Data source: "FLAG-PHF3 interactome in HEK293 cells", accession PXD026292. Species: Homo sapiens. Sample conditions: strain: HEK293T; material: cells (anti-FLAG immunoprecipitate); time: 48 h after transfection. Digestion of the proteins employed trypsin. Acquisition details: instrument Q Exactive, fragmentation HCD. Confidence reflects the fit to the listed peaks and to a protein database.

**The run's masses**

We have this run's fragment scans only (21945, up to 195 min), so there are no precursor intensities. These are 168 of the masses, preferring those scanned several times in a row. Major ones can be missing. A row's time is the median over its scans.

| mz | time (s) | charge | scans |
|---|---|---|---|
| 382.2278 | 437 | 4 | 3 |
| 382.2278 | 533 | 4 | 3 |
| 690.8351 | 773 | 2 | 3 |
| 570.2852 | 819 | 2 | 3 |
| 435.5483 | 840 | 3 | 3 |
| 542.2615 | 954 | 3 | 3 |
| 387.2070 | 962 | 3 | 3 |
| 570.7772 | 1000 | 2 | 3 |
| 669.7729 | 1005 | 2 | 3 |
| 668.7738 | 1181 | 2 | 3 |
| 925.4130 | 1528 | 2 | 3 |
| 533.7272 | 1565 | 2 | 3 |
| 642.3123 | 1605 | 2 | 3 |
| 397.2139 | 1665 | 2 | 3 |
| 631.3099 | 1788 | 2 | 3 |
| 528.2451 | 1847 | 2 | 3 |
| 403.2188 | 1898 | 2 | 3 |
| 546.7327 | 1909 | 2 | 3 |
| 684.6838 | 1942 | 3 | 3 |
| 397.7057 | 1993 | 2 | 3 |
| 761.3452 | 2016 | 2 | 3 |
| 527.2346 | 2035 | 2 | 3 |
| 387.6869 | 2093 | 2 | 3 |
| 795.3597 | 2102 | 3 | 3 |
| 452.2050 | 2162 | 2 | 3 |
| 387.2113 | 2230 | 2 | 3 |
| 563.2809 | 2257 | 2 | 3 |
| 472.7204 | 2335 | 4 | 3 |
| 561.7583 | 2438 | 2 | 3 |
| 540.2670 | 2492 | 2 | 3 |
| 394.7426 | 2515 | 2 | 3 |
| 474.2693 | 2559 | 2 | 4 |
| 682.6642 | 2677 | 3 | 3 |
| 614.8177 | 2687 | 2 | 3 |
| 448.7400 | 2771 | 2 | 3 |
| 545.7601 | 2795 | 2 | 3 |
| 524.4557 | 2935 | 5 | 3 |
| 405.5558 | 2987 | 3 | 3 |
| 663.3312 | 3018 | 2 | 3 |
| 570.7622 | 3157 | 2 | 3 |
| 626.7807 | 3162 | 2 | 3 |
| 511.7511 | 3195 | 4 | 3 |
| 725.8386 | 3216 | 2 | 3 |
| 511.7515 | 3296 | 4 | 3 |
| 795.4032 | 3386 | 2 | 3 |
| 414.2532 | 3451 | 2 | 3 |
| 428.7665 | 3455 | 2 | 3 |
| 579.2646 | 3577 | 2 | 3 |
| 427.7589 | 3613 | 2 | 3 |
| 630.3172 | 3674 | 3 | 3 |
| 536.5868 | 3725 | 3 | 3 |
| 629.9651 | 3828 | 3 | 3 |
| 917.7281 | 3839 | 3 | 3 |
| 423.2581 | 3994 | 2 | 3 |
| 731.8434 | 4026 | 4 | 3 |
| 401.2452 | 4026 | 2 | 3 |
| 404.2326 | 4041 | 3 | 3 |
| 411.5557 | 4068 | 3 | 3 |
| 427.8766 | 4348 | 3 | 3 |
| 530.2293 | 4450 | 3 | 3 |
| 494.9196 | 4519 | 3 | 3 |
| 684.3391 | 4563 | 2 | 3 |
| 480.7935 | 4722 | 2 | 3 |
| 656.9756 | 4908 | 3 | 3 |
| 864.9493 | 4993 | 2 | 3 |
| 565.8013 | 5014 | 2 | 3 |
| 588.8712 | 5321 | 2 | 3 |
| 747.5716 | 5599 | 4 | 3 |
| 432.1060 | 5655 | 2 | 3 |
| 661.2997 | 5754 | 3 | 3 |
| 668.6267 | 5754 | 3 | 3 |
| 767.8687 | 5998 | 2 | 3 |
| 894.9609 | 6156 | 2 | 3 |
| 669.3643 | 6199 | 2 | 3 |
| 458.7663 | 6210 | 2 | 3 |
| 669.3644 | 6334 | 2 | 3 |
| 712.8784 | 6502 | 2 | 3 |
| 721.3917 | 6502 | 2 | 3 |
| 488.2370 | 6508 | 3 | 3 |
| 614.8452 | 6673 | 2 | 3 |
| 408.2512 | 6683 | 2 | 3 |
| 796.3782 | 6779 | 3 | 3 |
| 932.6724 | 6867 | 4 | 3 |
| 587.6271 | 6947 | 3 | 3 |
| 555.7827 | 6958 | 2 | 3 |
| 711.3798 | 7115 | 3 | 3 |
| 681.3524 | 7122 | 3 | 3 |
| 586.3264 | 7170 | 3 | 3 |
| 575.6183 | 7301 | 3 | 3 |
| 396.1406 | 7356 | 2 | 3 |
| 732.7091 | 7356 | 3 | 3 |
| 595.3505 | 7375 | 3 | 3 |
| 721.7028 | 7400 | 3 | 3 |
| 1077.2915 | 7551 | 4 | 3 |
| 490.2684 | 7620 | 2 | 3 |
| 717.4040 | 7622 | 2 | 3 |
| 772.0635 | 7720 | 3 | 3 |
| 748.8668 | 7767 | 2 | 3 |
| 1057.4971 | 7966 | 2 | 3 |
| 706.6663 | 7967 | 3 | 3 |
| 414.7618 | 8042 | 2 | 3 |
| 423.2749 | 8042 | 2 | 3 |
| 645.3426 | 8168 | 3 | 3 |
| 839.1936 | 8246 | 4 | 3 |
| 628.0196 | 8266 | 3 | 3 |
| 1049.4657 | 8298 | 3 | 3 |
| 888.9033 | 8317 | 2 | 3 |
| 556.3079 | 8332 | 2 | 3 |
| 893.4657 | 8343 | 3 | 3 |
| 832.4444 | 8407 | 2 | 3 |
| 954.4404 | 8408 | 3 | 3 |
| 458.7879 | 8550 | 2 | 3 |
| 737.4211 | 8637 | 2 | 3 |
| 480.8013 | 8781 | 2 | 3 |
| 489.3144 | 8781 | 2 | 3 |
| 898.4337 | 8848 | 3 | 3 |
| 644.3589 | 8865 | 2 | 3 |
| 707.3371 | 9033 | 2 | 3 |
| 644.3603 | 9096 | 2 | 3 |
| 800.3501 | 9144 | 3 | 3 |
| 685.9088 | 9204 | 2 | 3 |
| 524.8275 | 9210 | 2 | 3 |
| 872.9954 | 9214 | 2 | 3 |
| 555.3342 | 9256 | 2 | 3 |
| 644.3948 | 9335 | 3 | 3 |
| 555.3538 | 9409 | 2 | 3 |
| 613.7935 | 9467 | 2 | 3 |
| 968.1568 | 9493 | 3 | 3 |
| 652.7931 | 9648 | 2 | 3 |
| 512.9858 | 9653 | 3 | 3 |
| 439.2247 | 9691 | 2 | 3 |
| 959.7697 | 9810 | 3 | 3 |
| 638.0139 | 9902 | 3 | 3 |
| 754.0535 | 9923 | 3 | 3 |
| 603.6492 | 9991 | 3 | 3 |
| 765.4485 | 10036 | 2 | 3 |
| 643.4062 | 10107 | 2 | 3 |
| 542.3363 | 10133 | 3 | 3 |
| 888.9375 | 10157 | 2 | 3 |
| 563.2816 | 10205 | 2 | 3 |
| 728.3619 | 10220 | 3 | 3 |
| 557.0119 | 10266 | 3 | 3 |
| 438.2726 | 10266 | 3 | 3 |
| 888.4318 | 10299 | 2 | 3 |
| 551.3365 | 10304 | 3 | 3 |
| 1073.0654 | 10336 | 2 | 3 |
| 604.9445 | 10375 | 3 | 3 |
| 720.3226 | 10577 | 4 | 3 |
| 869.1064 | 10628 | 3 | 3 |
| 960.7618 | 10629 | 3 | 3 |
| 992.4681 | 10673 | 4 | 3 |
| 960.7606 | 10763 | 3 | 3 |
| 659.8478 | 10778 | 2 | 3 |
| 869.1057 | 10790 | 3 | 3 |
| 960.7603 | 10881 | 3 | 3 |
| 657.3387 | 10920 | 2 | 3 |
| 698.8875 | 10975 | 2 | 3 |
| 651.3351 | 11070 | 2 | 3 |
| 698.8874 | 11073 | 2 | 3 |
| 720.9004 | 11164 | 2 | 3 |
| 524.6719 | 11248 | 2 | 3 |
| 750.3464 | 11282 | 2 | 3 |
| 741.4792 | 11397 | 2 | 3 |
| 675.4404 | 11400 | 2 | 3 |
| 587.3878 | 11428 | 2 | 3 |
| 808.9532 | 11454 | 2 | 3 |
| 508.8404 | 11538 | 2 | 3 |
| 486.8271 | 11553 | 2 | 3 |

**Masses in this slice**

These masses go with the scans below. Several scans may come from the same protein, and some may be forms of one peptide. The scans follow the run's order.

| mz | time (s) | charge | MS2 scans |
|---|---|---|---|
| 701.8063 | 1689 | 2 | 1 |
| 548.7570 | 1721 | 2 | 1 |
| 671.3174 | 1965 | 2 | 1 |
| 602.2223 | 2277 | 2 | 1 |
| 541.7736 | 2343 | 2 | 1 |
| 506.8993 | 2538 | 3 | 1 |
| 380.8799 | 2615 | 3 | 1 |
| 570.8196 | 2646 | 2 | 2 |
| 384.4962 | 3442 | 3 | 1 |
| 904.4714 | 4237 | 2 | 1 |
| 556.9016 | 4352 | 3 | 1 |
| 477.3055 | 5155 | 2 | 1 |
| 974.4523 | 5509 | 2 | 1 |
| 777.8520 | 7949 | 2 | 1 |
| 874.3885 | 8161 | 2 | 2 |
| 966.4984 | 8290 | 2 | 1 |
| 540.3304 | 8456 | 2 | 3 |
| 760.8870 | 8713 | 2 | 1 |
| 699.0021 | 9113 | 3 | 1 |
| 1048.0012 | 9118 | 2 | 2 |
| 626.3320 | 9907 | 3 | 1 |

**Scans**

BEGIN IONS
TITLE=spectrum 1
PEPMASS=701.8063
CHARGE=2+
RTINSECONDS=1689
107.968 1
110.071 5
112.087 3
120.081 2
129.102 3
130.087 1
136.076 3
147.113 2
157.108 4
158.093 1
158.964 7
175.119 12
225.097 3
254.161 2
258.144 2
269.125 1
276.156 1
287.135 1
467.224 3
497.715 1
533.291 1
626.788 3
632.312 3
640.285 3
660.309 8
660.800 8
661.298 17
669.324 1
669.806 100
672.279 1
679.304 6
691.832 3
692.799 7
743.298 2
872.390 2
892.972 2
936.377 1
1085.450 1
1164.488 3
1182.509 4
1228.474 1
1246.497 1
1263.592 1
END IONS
Ranked matches:
- RPYQDM(ox)EYER (99%)
Protein: Isoform 5 of RNA-binding protein 10 (RBM10, P98175-5)
Peak annotations:
  112.09 Imm-R-NH3
  136.08 Imm-Y
  157.11 y1-H2O
  158.09 y1-NH3
  175.12 y1
  254.16 b2
  287.14 y2-NH3
  467.22 y3
  632.31 a5
  660.31 b5
  669.81 precursor-CH4SO²⁺
  679.30 y5-CH4SO
  692.80 precursor-H2O²⁺
  743.30 y5
  872.39 b7-CH4SO
  936.38 b7
  1085.45 y8-CH4SO
  1164.49 b9-CH4SO
  1182.51 y9-CH4SO
  1228.47 b9
  1246.50 y9

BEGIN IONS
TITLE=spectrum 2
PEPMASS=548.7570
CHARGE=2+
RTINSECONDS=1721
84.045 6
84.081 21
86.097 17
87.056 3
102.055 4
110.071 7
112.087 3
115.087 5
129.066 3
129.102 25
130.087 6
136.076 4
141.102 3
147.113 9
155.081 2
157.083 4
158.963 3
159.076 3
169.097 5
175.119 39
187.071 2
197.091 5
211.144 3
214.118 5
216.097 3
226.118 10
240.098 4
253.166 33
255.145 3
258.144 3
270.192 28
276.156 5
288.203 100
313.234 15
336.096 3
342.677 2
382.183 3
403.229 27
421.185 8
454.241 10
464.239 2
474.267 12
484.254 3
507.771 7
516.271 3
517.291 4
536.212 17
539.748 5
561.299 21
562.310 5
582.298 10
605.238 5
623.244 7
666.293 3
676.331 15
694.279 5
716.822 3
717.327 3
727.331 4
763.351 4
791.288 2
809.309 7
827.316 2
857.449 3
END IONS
Ranked matches: none found

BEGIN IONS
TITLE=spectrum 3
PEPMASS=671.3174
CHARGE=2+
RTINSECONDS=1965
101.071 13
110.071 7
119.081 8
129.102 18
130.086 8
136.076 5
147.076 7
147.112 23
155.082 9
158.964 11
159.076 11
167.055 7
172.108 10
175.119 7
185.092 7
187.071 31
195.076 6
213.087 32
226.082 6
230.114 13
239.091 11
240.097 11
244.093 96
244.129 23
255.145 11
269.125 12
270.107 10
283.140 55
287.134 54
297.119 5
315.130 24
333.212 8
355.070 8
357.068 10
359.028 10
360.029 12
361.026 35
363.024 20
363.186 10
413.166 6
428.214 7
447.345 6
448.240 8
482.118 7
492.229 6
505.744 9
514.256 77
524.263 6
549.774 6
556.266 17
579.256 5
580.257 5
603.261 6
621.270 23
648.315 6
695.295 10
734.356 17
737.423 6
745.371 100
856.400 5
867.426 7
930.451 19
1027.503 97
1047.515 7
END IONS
Ranked matches:
- GEGAPGQPAEDSVK (99%)
Protein: Forkhead box protein P4 (FOXP4, Q8IVH2)
Peak annotations:
  101.07 Imm-Q
  129.10 y1-H2O
  130.09 y1-NH3
  147.11 y1
  155.08 PG internal
  159.08 a2
  187.07 b2
  226.08 b3-H2O
  244.09 b3
  283.14 PGQ internal
  287.13 a4
  297.12 b4-H2O
  315.13 b4
  333.21 y3
  413.17 PAED internal
  428.21 y8-H2O²⁺
  448.24 y4
  505.74 y10-NH3²⁺
  514.26 y10²⁺
  549.77 y11²⁺
  579.26 b7-H2O
  648.32 y6
  745.37 y7
  856.40 y8-NH3
  930.45 y9
  1027.50 y10

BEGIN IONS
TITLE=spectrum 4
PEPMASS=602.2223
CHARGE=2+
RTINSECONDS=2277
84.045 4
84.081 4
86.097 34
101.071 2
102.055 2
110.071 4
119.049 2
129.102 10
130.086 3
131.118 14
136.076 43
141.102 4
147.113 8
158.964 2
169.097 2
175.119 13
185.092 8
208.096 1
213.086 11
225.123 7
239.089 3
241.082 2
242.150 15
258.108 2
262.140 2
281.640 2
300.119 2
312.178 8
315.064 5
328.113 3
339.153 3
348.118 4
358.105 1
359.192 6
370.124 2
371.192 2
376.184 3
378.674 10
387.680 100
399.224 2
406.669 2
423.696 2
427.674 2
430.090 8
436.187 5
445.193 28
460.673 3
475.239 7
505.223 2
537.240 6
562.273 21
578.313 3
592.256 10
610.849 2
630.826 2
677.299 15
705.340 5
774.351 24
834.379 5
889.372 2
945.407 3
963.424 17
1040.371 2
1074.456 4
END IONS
Ranked matches:
- YC(triox)DPDSYHR (90%)
Protein: Splicing factor U2AF 65 kDa subunit (U2AF2, P26368)
Peak annotations:
  110.07 Imm-H
  136.08 Imm-Y
  175.12 y1
  185.09 DP-CO internal
  213.09 DP internal
  281.64 y4²⁺
  300.12 PDS internal
  312.18 y2
  315.06 b2
  328.11 DPD internal
  339.15 y5²⁺
  378.67 y6-H2O²⁺
  387.68 y6²⁺
  430.09 b3
  436.19 y7-H2O²⁺
  445.19 y7²⁺
  475.24 y3
  562.27 y4
  677.30 y5
  774.35 y6
  889.37 y7
  1040.37 y8

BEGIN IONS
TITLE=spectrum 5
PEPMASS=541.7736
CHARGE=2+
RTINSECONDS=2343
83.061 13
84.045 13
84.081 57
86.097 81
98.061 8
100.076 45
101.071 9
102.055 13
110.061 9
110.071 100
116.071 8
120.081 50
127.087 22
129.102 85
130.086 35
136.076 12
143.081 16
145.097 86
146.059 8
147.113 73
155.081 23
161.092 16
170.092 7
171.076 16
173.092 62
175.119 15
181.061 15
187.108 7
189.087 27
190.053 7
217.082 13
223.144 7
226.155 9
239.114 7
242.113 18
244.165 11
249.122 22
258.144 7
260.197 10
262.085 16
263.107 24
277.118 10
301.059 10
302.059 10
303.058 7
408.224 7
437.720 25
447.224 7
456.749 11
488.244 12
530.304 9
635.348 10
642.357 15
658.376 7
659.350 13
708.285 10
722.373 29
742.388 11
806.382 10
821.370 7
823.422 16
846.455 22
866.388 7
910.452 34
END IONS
Ranked matches:
- ATSTSDM(ox)LLK (99%)
Protein: Pre-mRNA-splicing factor RBM22 (RBM22, Q9NW64)
Peak annotations:
  84.08 Imm-K-NH3
  86.10 Imm-L/I
  129.10 y1-H2O
  130.09 y1-NH3
  145.10 a2
  147.11 y1
  155.08 b2-H2O
  173.09 b2
  242.11 b3-H2O
  260.20 y2
  635.35 y5
  658.38 y6-CH4SO
  722.37 y6
  823.42 y7
  846.46 y8-CH4SO
  910.45 y8

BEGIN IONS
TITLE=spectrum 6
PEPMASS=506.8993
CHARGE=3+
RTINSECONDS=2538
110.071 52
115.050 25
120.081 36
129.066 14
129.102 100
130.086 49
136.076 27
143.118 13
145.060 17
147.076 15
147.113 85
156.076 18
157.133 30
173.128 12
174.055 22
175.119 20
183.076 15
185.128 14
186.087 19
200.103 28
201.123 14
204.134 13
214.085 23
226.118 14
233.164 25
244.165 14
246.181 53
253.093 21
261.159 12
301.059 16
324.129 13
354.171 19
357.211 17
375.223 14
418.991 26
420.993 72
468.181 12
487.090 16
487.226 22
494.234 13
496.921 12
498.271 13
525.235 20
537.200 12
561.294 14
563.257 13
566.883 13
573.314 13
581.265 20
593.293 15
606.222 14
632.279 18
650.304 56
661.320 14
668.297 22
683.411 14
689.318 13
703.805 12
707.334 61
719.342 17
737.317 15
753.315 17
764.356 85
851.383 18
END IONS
Ranked matches:
- LADHGSSSGGGW(diox)EVK (90%)
Protein: Isoform 5 of RNA-binding protein 10 (RBM10, P98175-5)
Peak annotations:
  110.07 Imm-H
  115.05 GG internal
  129.10 y1-H2O
  130.09 y1-NH3
  145.06 GS internal
  147.11 y1
  157.13 a2
  185.13 b2
  246.18 y2
  253.09 DH internal
  324.13 ADH internal
  354.17 y6²⁺
  357.21 y3-H2O
  375.22 y3
  494.23 b5
  563.26 b6-H2O
  581.27 b6
  593.29 y4
  668.30 b7
  689.32 y6-H2O
  707.33 y6
  737.32 b8-H2O
  764.36 y7
  851.38 y8

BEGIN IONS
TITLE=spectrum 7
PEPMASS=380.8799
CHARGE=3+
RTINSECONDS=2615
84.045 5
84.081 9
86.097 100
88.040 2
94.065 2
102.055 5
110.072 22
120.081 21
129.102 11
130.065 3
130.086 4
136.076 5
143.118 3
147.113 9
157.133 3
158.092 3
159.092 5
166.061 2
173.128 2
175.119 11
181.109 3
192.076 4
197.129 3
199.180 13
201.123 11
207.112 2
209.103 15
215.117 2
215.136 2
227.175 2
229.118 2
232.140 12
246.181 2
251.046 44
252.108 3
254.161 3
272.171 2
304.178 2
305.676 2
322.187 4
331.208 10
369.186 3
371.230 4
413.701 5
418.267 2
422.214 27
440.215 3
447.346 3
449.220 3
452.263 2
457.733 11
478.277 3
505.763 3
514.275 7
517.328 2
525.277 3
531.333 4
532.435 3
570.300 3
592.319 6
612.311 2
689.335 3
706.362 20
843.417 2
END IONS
Ranked matches:
- ILAHNNFVGR (99%)
Protein: Insulin-like growth factor 2 mRNA-binding protein 1 (IGF2BP1, Q9NZI8) (or a close relative)
Peak annotations:
  86.10 Imm-L/I
  110.07 Imm-H
  120.08 Imm-F
  158.09 y1-NH3
  175.12 y1
  181.11 AH-CO internal
  199.18 a2
  209.10 AH internal
  227.18 b2
  232.14 y2
  252.11 HN internal
  322.19 LAH internal
  331.21 y3
  413.70 y7-NH3²⁺
  422.21 y7²⁺
  449.22 y8-NH3²⁺
  457.73 y8²⁺
  478.28 y4
  505.76 y9-NH3²⁺
  514.28 y9²⁺
  592.32 y5
  689.34 y6-NH3
  706.36 y6
  843.42 y7

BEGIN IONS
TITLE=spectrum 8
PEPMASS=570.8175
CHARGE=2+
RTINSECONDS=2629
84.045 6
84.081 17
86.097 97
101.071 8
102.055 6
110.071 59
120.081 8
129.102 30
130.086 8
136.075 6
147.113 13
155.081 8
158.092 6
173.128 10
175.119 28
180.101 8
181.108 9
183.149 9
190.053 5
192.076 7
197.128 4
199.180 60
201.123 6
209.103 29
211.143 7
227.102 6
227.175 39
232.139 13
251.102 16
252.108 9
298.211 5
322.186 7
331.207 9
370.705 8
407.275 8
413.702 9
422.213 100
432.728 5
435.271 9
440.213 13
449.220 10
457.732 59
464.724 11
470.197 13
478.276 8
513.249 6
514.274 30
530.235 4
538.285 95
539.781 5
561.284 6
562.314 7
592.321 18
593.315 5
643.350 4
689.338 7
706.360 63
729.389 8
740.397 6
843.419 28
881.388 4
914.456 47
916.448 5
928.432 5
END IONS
Same neutral mass as scan 7, in a different charge state and at about the same time. Recurring here: scan 7's y3, y4, y5, y6, y7, y7²⁺, y8²⁺ and y9²⁺.
Ranked matches:
- ILAHNNFVGR (99%)
Protein: Insulin-like growth factor 2 mRNA-binding protein 1 (IGF2BP1, Q9NZI8) (or a close relative)
Peak annotations:
  86.10 Imm-L/I
  110.07 Imm-H
  120.08 Imm-F
  158.09 y1-NH3
  175.12 y1
  181.11 AH-CO internal
  199.18 a2
  209.10 AH internal
  227.18 b2
  232.14 y2
  252.11 HN internal
  298.21 b3
  322.19 LAH internal
  331.21 y3
  407.28 a4
  413.70 y7-NH3²⁺
  422.21 y7²⁺
  435.27 b4
  449.22 y8-NH3²⁺
  457.73 y8²⁺
  478.28 y4
  514.27 y9²⁺
  592.32 y5
  689.34 y6-NH3
  706.36 y6
  843.42 y7
  914.46 y8

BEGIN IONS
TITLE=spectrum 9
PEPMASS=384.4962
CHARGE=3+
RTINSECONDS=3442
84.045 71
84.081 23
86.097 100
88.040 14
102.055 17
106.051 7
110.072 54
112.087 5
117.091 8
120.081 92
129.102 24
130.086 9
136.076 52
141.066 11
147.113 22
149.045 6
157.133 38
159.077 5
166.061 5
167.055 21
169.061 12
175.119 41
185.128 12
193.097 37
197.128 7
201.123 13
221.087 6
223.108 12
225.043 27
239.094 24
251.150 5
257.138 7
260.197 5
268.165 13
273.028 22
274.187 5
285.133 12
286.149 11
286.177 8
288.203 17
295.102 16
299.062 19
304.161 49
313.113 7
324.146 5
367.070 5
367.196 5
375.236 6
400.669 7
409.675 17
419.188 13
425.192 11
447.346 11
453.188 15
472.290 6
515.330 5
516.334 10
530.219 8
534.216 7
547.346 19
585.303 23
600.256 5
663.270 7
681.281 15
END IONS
Ranked matches:
- EGFHFDDER (99%)
Protein: Cytoplasmic dynein 2 intermediate chain 1 (DYNC2I1, Q8WVS4)
Peak annotations:
  84.05 Imm-E-H2O
  88.04 Imm-D
  102.06 a1
  110.07 Imm-H
  112.09 Imm-R-NH3
  120.08 Imm-F
  159.08 a2
  169.06 b2-H2O
  175.12 y1
  286.15 y2-H2O
  304.16 y2
  400.67 y6-H2O²⁺
  409.68 y6²⁺
  419.19 y3
  453.19 b4-H2O
  534.22 y4
  600.26 b5-H2O
  663.27 y5-H2O
  681.28 y5

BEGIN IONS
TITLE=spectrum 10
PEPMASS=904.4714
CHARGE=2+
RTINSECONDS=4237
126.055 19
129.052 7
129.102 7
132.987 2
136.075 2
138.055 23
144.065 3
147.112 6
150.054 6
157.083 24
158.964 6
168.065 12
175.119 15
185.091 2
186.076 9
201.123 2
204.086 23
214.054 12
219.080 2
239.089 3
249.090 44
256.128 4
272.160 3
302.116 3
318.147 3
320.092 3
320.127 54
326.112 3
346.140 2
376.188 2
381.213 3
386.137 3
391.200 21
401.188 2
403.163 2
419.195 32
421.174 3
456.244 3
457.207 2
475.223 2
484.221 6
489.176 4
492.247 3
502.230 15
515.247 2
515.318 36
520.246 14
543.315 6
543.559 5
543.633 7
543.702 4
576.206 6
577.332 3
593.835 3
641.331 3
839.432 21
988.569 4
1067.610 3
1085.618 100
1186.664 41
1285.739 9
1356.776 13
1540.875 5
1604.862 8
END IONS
Ranked matches:
- TM(ox)AVTPGTTTLPATVK plus O-linked sugar of composition HexNAc1 (+203.079 Da), site not determined (90%)
Protein: Host cell factor 1 (HCFC1, P51610)
Peak annotations:
  129.10 y1-H2O
  138.06 HexNAc fragment
  144.07 HexNAc fragment
  147.11 y1
  168.07 HexNAc-2H2O
  185.09 b2-CH4SO
  186.08 HexNAc-H2O
  201.12 VT internal
  204.09 HexNAc
  219.08 M(ox)A internal
  249.09 b2
  256.13 b3-CH4SO
  272.16 AVT internal
  302.12 b3-H2O
  318.15 M(ox)AV internal
  320.13 b3
  391.20 a4
  401.19 b4-H2O
  419.20 b4
  456.24 b5-CH4SO
  492.25 a5
  502.23 b5-H2O
  515.32 y5
  520.25 b5
  543.32 y11²⁺
  593.84 y12²⁺
  988.57 y10
  1067.61 y11-H2O
  1085.62 y11
  1186.66 y12
  1285.74 y13
  1356.78 y14
  1604.86 Y0

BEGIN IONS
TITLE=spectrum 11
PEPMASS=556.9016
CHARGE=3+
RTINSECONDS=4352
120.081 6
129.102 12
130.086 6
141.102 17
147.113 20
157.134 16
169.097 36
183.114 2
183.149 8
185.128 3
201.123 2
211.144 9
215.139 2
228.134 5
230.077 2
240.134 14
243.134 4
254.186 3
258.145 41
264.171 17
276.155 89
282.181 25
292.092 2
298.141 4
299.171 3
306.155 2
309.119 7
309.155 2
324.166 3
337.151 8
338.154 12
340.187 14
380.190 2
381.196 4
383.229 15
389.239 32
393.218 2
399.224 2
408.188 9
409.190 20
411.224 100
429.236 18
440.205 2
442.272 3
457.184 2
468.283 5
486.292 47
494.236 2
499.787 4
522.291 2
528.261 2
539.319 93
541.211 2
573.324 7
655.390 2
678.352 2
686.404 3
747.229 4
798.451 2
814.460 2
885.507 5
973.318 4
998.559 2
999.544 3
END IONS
Ranked matches:
- AISVHSTPEGC(mmts)SSAC(mmts)K (90%)
Protein: Insulin-like growth factor 2 mRNA-binding protein 1 (IGF2BP1, Q9NZI8)
Peak annotations:
  129.10 y1-H2O
  130.09 y1-NH3
  147.11 y1
  157.13 a2
  185.13 b2
  541.21 y5
  678.35 b7-H2O
  747.23 y7
  973.32 y9

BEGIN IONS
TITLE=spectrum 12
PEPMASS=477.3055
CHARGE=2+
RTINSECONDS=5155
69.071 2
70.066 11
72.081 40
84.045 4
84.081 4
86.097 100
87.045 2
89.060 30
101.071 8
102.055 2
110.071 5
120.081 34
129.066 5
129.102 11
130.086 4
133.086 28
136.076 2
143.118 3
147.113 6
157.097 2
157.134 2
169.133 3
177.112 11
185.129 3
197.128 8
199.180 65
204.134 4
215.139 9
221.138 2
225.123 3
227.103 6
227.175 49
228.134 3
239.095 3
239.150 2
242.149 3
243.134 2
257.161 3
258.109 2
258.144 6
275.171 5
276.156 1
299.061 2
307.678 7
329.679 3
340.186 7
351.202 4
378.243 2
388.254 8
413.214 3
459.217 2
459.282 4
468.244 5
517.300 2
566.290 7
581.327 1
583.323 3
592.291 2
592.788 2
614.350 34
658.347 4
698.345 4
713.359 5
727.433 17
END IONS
Ranked matches:
- IIIPEIQK (99%)
Protein: Exportin-2 (CSE1L, P55060)
Peak annotations:
  70.07 Imm-P
  84.05 Imm-E-H2O
  84.08 Imm-K-NH3
  86.10 Imm-L/I
  101.07 Imm-Q
  102.06 Imm-E
  129.10 y1-H2O
  130.09 y1-NH3
  147.11 y1
  199.18 a2
  215.14 EI-CO internal
  225.12 EI-H2O internal
  227.10 PE internal
  227.18 b2
  242.15 IQ internal
  243.13 EI internal
  257.16 y2-H2O
  258.14 y2-NH3
  275.17 y2
  307.68 y5²⁺
  340.19 IPE internal
  388.25 y3
  468.24 PEIQ internal
  517.30 y4
  614.35 y5
  727.43 y6

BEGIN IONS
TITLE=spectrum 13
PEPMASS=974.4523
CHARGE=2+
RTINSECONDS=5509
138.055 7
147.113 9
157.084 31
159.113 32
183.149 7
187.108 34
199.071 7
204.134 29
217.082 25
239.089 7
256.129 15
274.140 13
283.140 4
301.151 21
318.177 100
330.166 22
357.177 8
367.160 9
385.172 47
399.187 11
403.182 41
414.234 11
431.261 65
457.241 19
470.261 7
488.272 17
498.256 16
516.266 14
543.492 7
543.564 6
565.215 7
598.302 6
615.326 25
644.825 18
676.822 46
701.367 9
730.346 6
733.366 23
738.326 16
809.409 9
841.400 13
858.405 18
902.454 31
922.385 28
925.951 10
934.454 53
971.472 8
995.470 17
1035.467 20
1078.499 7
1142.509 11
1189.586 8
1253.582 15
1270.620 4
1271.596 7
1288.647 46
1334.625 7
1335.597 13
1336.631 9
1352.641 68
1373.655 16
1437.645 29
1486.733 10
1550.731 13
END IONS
Ranked matches: no reliable match

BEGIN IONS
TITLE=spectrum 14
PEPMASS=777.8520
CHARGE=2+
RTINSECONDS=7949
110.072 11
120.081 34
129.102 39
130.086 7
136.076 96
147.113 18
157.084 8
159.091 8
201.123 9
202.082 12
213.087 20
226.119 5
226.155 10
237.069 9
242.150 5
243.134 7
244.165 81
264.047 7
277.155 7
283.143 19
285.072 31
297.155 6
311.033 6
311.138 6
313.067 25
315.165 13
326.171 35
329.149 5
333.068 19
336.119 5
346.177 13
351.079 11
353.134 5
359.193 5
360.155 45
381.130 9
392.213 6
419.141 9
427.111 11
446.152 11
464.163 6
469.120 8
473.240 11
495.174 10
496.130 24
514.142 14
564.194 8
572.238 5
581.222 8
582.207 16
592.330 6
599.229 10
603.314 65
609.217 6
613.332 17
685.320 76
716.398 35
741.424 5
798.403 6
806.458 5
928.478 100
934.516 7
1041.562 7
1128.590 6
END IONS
Ranked matches:
- YC(mmts)NSLPDIPFDPK (99%)
Protein: RNA polymerase II-associated factor 1 homolog (PAF1, Q8N7H5)
Peak annotations:
  120.08 Imm-F
  129.10 y1-H2O
  130.09 y1-NH3
  136.08 Imm-Y
  147.11 y1
  201.12 SL internal
  202.08 NS internal
  213.09 PD internal
  226.16 y2-H2O
  244.17 y2
  264.05 C(mmts)N internal
  285.07 a2
  297.16 NSL-H2O internal
  313.07 b2
  315.17 NSL internal
  326.17 LPD internal
  333.07 C(mmts)NS-H2O internal
  351.08 C(mmts)NS internal
  359.19 y3
  360.16 PFD internal
  427.11 b3
  464.16 C(mmts)NSL internal
  473.24 DIPF internal
  496.13 b4-H2O
  514.14 b4
  603.31 y5
  609.22 b5-H2O
  685.32 PDIPFD internal
  716.40 y6
  928.48 y8
  1041.56 y9
  1128.59 y10

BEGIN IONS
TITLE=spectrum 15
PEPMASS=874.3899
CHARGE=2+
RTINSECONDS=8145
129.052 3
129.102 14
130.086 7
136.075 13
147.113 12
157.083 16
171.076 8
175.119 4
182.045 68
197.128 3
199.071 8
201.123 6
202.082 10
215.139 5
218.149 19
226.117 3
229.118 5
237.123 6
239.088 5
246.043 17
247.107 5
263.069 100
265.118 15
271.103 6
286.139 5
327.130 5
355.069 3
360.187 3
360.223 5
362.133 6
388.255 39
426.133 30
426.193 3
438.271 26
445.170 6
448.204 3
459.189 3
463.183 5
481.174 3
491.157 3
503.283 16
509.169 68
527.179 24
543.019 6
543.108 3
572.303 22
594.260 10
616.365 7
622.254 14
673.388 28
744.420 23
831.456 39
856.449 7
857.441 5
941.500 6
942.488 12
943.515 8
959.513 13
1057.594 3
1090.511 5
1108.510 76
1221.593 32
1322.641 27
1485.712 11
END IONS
Ranked matches:
- DM(ox)YTIC(mmts)QSAGLDGLAK (99%)
Protein: Transcription elongation factor SPT6 (SUPT6H, Q7KZ85)
Peak annotations:
  129.10 y1-H2O
  130.09 y1-NH3
  136.08 Imm-Y
  147.11 y1
  197.13 TI-H2O internal
  199.07 b2-CH4SO
  201.12 y2-NH3
  215.14 TI internal
  218.15 y2
  229.12 LD internal
  237.12 YT-CO internal
  247.11 YT-H2O internal
  263.07 b2
  265.12 YT internal
  286.14 GLD internal
  362.13 b3-CH4SO
  388.26 y4
  426.13 b3
  463.18 b4-CH4SO
  503.28 y5
  509.17 b4-H2O
  527.18 b4
  616.37 y6
  622.25 b5-H2O
  673.39 y7
  744.42 y8
  831.46 y9
  941.50 y10-H2O
  942.49 y10-NH3
  959.51 y10
  1108.51 y11
  1221.59 y12
  1322.64 y13
  1485.71 y14

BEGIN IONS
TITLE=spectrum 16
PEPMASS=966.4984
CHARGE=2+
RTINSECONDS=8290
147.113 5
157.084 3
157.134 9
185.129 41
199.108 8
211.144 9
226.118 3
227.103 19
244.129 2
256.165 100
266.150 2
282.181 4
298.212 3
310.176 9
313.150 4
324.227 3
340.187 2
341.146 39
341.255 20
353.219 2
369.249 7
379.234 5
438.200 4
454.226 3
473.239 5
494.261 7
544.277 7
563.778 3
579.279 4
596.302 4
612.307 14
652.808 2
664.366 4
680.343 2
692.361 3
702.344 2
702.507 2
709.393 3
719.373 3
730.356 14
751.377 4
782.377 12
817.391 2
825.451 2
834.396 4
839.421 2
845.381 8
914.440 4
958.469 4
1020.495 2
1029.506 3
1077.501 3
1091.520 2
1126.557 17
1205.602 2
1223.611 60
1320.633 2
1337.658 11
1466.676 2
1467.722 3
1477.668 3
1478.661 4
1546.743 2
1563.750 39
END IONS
Ranked matches:
- LAALPENPPAIDWAYYK (99%)
Protein: ATP synthase peripheral stalk subunit d, mitochondrial (ATP5PD, O75947)
Peak annotations:
  147.11 y1
  157.13 a2
  185.13 b2
  199.11 PE-CO internal
  211.14 LP internal
  227.10 PE internal
  256.17 b3
  266.15 PPA internal
  282.18 ALP internal
  310.18 y2
  340.19 LPE internal
  341.15 PEN internal
  341.26 a4
  353.22 AALP internal
  369.25 b4
  379.23 PPAI internal
  438.20 PENP internal
  473.24 y3
  494.26 PPAID internal
  544.28 y4
  563.78 y9²⁺
  612.31 y10²⁺
  680.34 PPAIDW internal
  692.36 b7-NH3
  709.39 b7
  730.36 y5
  782.38 y13²⁺
  845.38 y6
  958.47 y7
  1029.51 y8
  1126.56 y9
  1205.60 y10-H2O
  1223.61 y10
  1320.63 y11-NH3
  1337.66 y11
  1563.75 y13

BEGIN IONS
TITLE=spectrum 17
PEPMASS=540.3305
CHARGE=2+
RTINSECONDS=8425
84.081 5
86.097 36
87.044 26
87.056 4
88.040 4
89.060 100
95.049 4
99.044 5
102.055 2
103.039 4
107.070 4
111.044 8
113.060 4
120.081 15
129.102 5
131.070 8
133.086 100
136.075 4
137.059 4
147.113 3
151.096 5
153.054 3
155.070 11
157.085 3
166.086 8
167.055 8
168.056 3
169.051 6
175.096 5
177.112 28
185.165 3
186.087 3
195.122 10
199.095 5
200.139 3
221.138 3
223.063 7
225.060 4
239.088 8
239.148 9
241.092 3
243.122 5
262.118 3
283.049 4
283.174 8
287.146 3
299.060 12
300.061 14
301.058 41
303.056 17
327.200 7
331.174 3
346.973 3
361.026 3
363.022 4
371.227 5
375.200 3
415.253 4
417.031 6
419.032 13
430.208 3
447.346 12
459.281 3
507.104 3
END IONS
Ranked matches: no reliable match

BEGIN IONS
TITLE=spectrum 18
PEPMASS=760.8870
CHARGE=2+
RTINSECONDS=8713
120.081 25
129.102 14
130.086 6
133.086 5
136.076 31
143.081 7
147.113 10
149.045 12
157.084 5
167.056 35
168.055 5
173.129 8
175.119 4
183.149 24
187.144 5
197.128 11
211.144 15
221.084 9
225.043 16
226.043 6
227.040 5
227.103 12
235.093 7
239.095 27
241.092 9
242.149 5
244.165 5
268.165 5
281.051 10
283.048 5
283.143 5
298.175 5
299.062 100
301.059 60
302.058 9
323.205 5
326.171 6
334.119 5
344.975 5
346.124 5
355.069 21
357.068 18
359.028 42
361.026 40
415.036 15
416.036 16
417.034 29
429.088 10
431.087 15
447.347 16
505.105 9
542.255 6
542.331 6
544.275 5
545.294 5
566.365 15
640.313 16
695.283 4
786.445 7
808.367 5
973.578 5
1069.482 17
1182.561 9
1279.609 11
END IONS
Ranked matches:
- AAVPLGGFLC(mmts)NVADK (90%)
Protein: FAST kinase domain-containing protein 5, mitochondrial (FASTKD5, Q7L8L6)
Peak annotations:
  120.08 Imm-F
  129.10 y1-H2O
  130.09 y1-NH3
  143.08 b2
  147.11 y1
  242.15 b3
  640.31 y12²⁺
  695.28 y6
  808.37 y7
  1069.48 y10
  1182.56 y11
  1279.61 y12

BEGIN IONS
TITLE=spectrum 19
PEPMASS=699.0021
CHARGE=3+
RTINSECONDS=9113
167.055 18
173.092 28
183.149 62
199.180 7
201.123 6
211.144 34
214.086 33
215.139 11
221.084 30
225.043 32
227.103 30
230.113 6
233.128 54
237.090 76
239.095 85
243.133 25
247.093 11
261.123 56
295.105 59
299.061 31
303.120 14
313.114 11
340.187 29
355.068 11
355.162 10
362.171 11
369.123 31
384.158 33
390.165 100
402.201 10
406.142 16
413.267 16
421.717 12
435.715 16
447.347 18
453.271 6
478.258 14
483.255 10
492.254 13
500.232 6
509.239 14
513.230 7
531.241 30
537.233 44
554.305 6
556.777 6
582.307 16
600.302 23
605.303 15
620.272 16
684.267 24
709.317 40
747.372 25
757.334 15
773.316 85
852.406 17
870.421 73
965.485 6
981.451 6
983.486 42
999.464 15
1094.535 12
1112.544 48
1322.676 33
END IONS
Ranked matches:
- TN(deam)GKEPELLEPIPYEFM(ox)A (95%)
Protein: Large ribosomal subunit protein eL21 (RPL21, P46778)
Peak annotations:
  173.09 y2-CH4SO
  237.09 y2
  340.19 PEL internal
  384.16 y3
  390.17 PYE internal
  402.20 b4
  435.72 b8²⁺
  453.27 PELL internal
  483.26 b9-H2O²⁺
  492.25 b9²⁺
  513.23 b5-H2O
  531.24 b5
  537.23 PYEF internal
  556.78 b10²⁺
  600.30 PIPYE internal
  605.30 b11²⁺
  684.27 PYEFM(ox) internal
  709.32 y6-CH4SO
  747.37 PIPYEF internal
  757.33 b7
  773.32 y6
  852.41 b8-H2O
  870.42 b8
  965.49 b9-H2O
  1094.54 b10-H2O
  1112.54 b10
  1322.68 b12

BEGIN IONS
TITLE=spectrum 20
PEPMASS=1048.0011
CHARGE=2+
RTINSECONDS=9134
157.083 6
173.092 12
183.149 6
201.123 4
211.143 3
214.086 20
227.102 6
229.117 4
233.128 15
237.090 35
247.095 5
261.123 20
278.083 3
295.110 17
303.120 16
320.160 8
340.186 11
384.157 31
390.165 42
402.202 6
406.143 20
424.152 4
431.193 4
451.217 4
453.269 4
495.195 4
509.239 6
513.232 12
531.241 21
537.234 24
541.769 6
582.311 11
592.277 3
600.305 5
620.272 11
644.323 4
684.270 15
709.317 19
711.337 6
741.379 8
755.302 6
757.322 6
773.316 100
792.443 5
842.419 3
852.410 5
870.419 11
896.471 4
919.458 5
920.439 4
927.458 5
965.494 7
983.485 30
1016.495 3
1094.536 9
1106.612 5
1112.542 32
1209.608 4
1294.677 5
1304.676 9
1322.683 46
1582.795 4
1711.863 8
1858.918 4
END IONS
The same neutral mass as scan 19, at another charge and at about the same time. Shared peaks include that scan's b5, b7, b8, b10, b12, y2, y3 and y6.
Ranked matches:
- TN(deam)GKEPELLEPIPYEFM(ox)A (95%)
Protein: Large ribosomal subunit protein eL21 (RPL21, P46778)
Peak annotations:
  173.09 y2-CH4SO
  183.15 PI-CO internal
  211.14 PI internal
  227.10 EP internal
  233.13 PY-CO internal
  237.09 y2
  261.12 PY internal
  295.11 FM(ox) internal
  320.16 y3-CH4SO
  340.19 PEL internal
  384.16 y3
  390.17 PYE internal
  402.20 b4
  406.14 EFM(ox)-H2O internal
  424.15 EFM(ox) internal
  453.27 PELL internal
  495.20 y4-H2O
  513.23 b5-H2O
  531.24 b5
  537.23 PYEF internal
  582.31 PELLE internal
  600.31 PIPYE internal
  684.27 PYEFM(ox) internal
  709.32 y6-CH4SO
  755.30 y6-H2O
  757.32 b7
  773.32 y6
  842.42 a8
  852.41 b8-H2O
  870.42 b8
  919.46 y8-CH4SO
  965.49 b9-H2O
  983.49 b9
  1094.54 b10-H2O
  1112.54 b10
  1209.61 b11
  1304.68 b12-H2O
  1322.68 b12
  1582.80 b14
  1711.86 b15
  1858.92 b16

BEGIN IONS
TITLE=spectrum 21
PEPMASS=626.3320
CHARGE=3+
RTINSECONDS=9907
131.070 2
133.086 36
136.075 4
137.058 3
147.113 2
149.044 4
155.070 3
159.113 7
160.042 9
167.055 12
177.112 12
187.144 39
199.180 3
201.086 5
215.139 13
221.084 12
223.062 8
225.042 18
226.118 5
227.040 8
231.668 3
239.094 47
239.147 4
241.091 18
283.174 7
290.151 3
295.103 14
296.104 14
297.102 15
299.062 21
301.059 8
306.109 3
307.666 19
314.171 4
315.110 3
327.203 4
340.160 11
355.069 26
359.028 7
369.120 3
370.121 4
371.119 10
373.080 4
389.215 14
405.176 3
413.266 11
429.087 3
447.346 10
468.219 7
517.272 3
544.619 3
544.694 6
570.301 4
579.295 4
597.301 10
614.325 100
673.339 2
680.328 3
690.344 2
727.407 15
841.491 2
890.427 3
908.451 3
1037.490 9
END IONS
Ranked matches:
- TIDW(kyn)VAFAEIIPQNQK (85%)
Protein: ATP synthase peripheral stalk subunit d, mitochondrial (ATP5PD, O75947)
Peak annotations:
  147.11 y1
  187.14 a2
  215.14 b2
  290.15 AFA internal
  307.67 y5²⁺
  314.17 AEI internal
  340.16 PQN internal
  389.22 y3
  405.18 DW(kyn)V internal
  468.22 PQNQ internal
  517.27 y4
  597.30 y5-NH3
  614.33 y5
  690.34 b6
  727.41 y6
  908.45 b8
  1037.49 b9

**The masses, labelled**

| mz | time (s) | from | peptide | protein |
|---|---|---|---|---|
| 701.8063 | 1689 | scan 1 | RPYQDM(ox)EYER | RBM10 |
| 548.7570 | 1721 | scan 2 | unassigned | - |
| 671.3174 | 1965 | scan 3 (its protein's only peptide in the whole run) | GEGAPGQPAEDSVK | FOXP4 (rests on one peptide) |
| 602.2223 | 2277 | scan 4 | YC(triox)DPDSYHR | U2AF2 |
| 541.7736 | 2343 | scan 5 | ATSTSDM(ox)LLK | RBM22 |
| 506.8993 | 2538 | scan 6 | LADHGSSSGGGW(diox)EVK | RBM10 |
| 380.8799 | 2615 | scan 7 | ILAHNNFVGR | IGF2BP1 (or a close relative) |
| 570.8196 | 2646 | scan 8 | ILAHNNFVGR | IGF2BP1 (or a close relative) |
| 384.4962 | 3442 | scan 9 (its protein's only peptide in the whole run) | EGFHFDDER | DYNC2I1 (rests on one peptide) |
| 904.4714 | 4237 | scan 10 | TM(ox)AVTPGTTTLPATVK with O-linked sugar of composition HexNAc1 (+203.079 Da); the site is not settled | HCFC1 |
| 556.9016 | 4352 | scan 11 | AISVHSTPEGC(mmts)SSAC(mmts)K | IGF2BP1 |
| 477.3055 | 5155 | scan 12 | IIIPEIQK | CSE1L |
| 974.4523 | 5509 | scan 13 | unassigned | - |
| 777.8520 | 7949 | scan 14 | YC(mmts)NSLPDIPFDPK | PAF1 |
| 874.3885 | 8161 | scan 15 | DM(ox)YTIC(mmts)QSAGLDGLAK | SUPT6H |
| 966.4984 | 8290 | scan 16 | LAALPENPPAIDWAYYK | ATP5PD |
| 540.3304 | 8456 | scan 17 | unassigned | - |
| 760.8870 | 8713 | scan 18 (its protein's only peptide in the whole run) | AAVPLGGFLC(mmts)NVADK | FASTKD5 (rests on one peptide) |
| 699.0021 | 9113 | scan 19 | TN(deam)GKEPELLEPIPYEFM(ox)A | RPL21 |
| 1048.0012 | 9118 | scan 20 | TN(deam)GKEPELLEPIPYEFM(ox)A | RPL21 |
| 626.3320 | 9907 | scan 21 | TIDW(kyn)VAFAEIIPQNQK | ATP5PD |

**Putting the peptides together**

- Scans 1 and 6: 2 peptides of Isoform 5 of RNA-binding protein 10 (RBM10, P98175-5). These scans cover residues 33-47 and 61-70 of its 995 residues.
- Scans 7, 8 and 11: 2 peptides of Insulin-like growth factor 2 mRNA-binding protein 1 (IGF2BP1, Q9NZI8). These scans cover residues 243-258 and 281-290 of its 577 residues. 1 of the peptides could also come from a close relative.
- Scans 16 and 21: 2 peptides of ATP synthase peripheral stalk subunit d, mitochondrial (ATP5PD, O75947). These scans cover residues 10-25 and 42-58 of its 161 residues.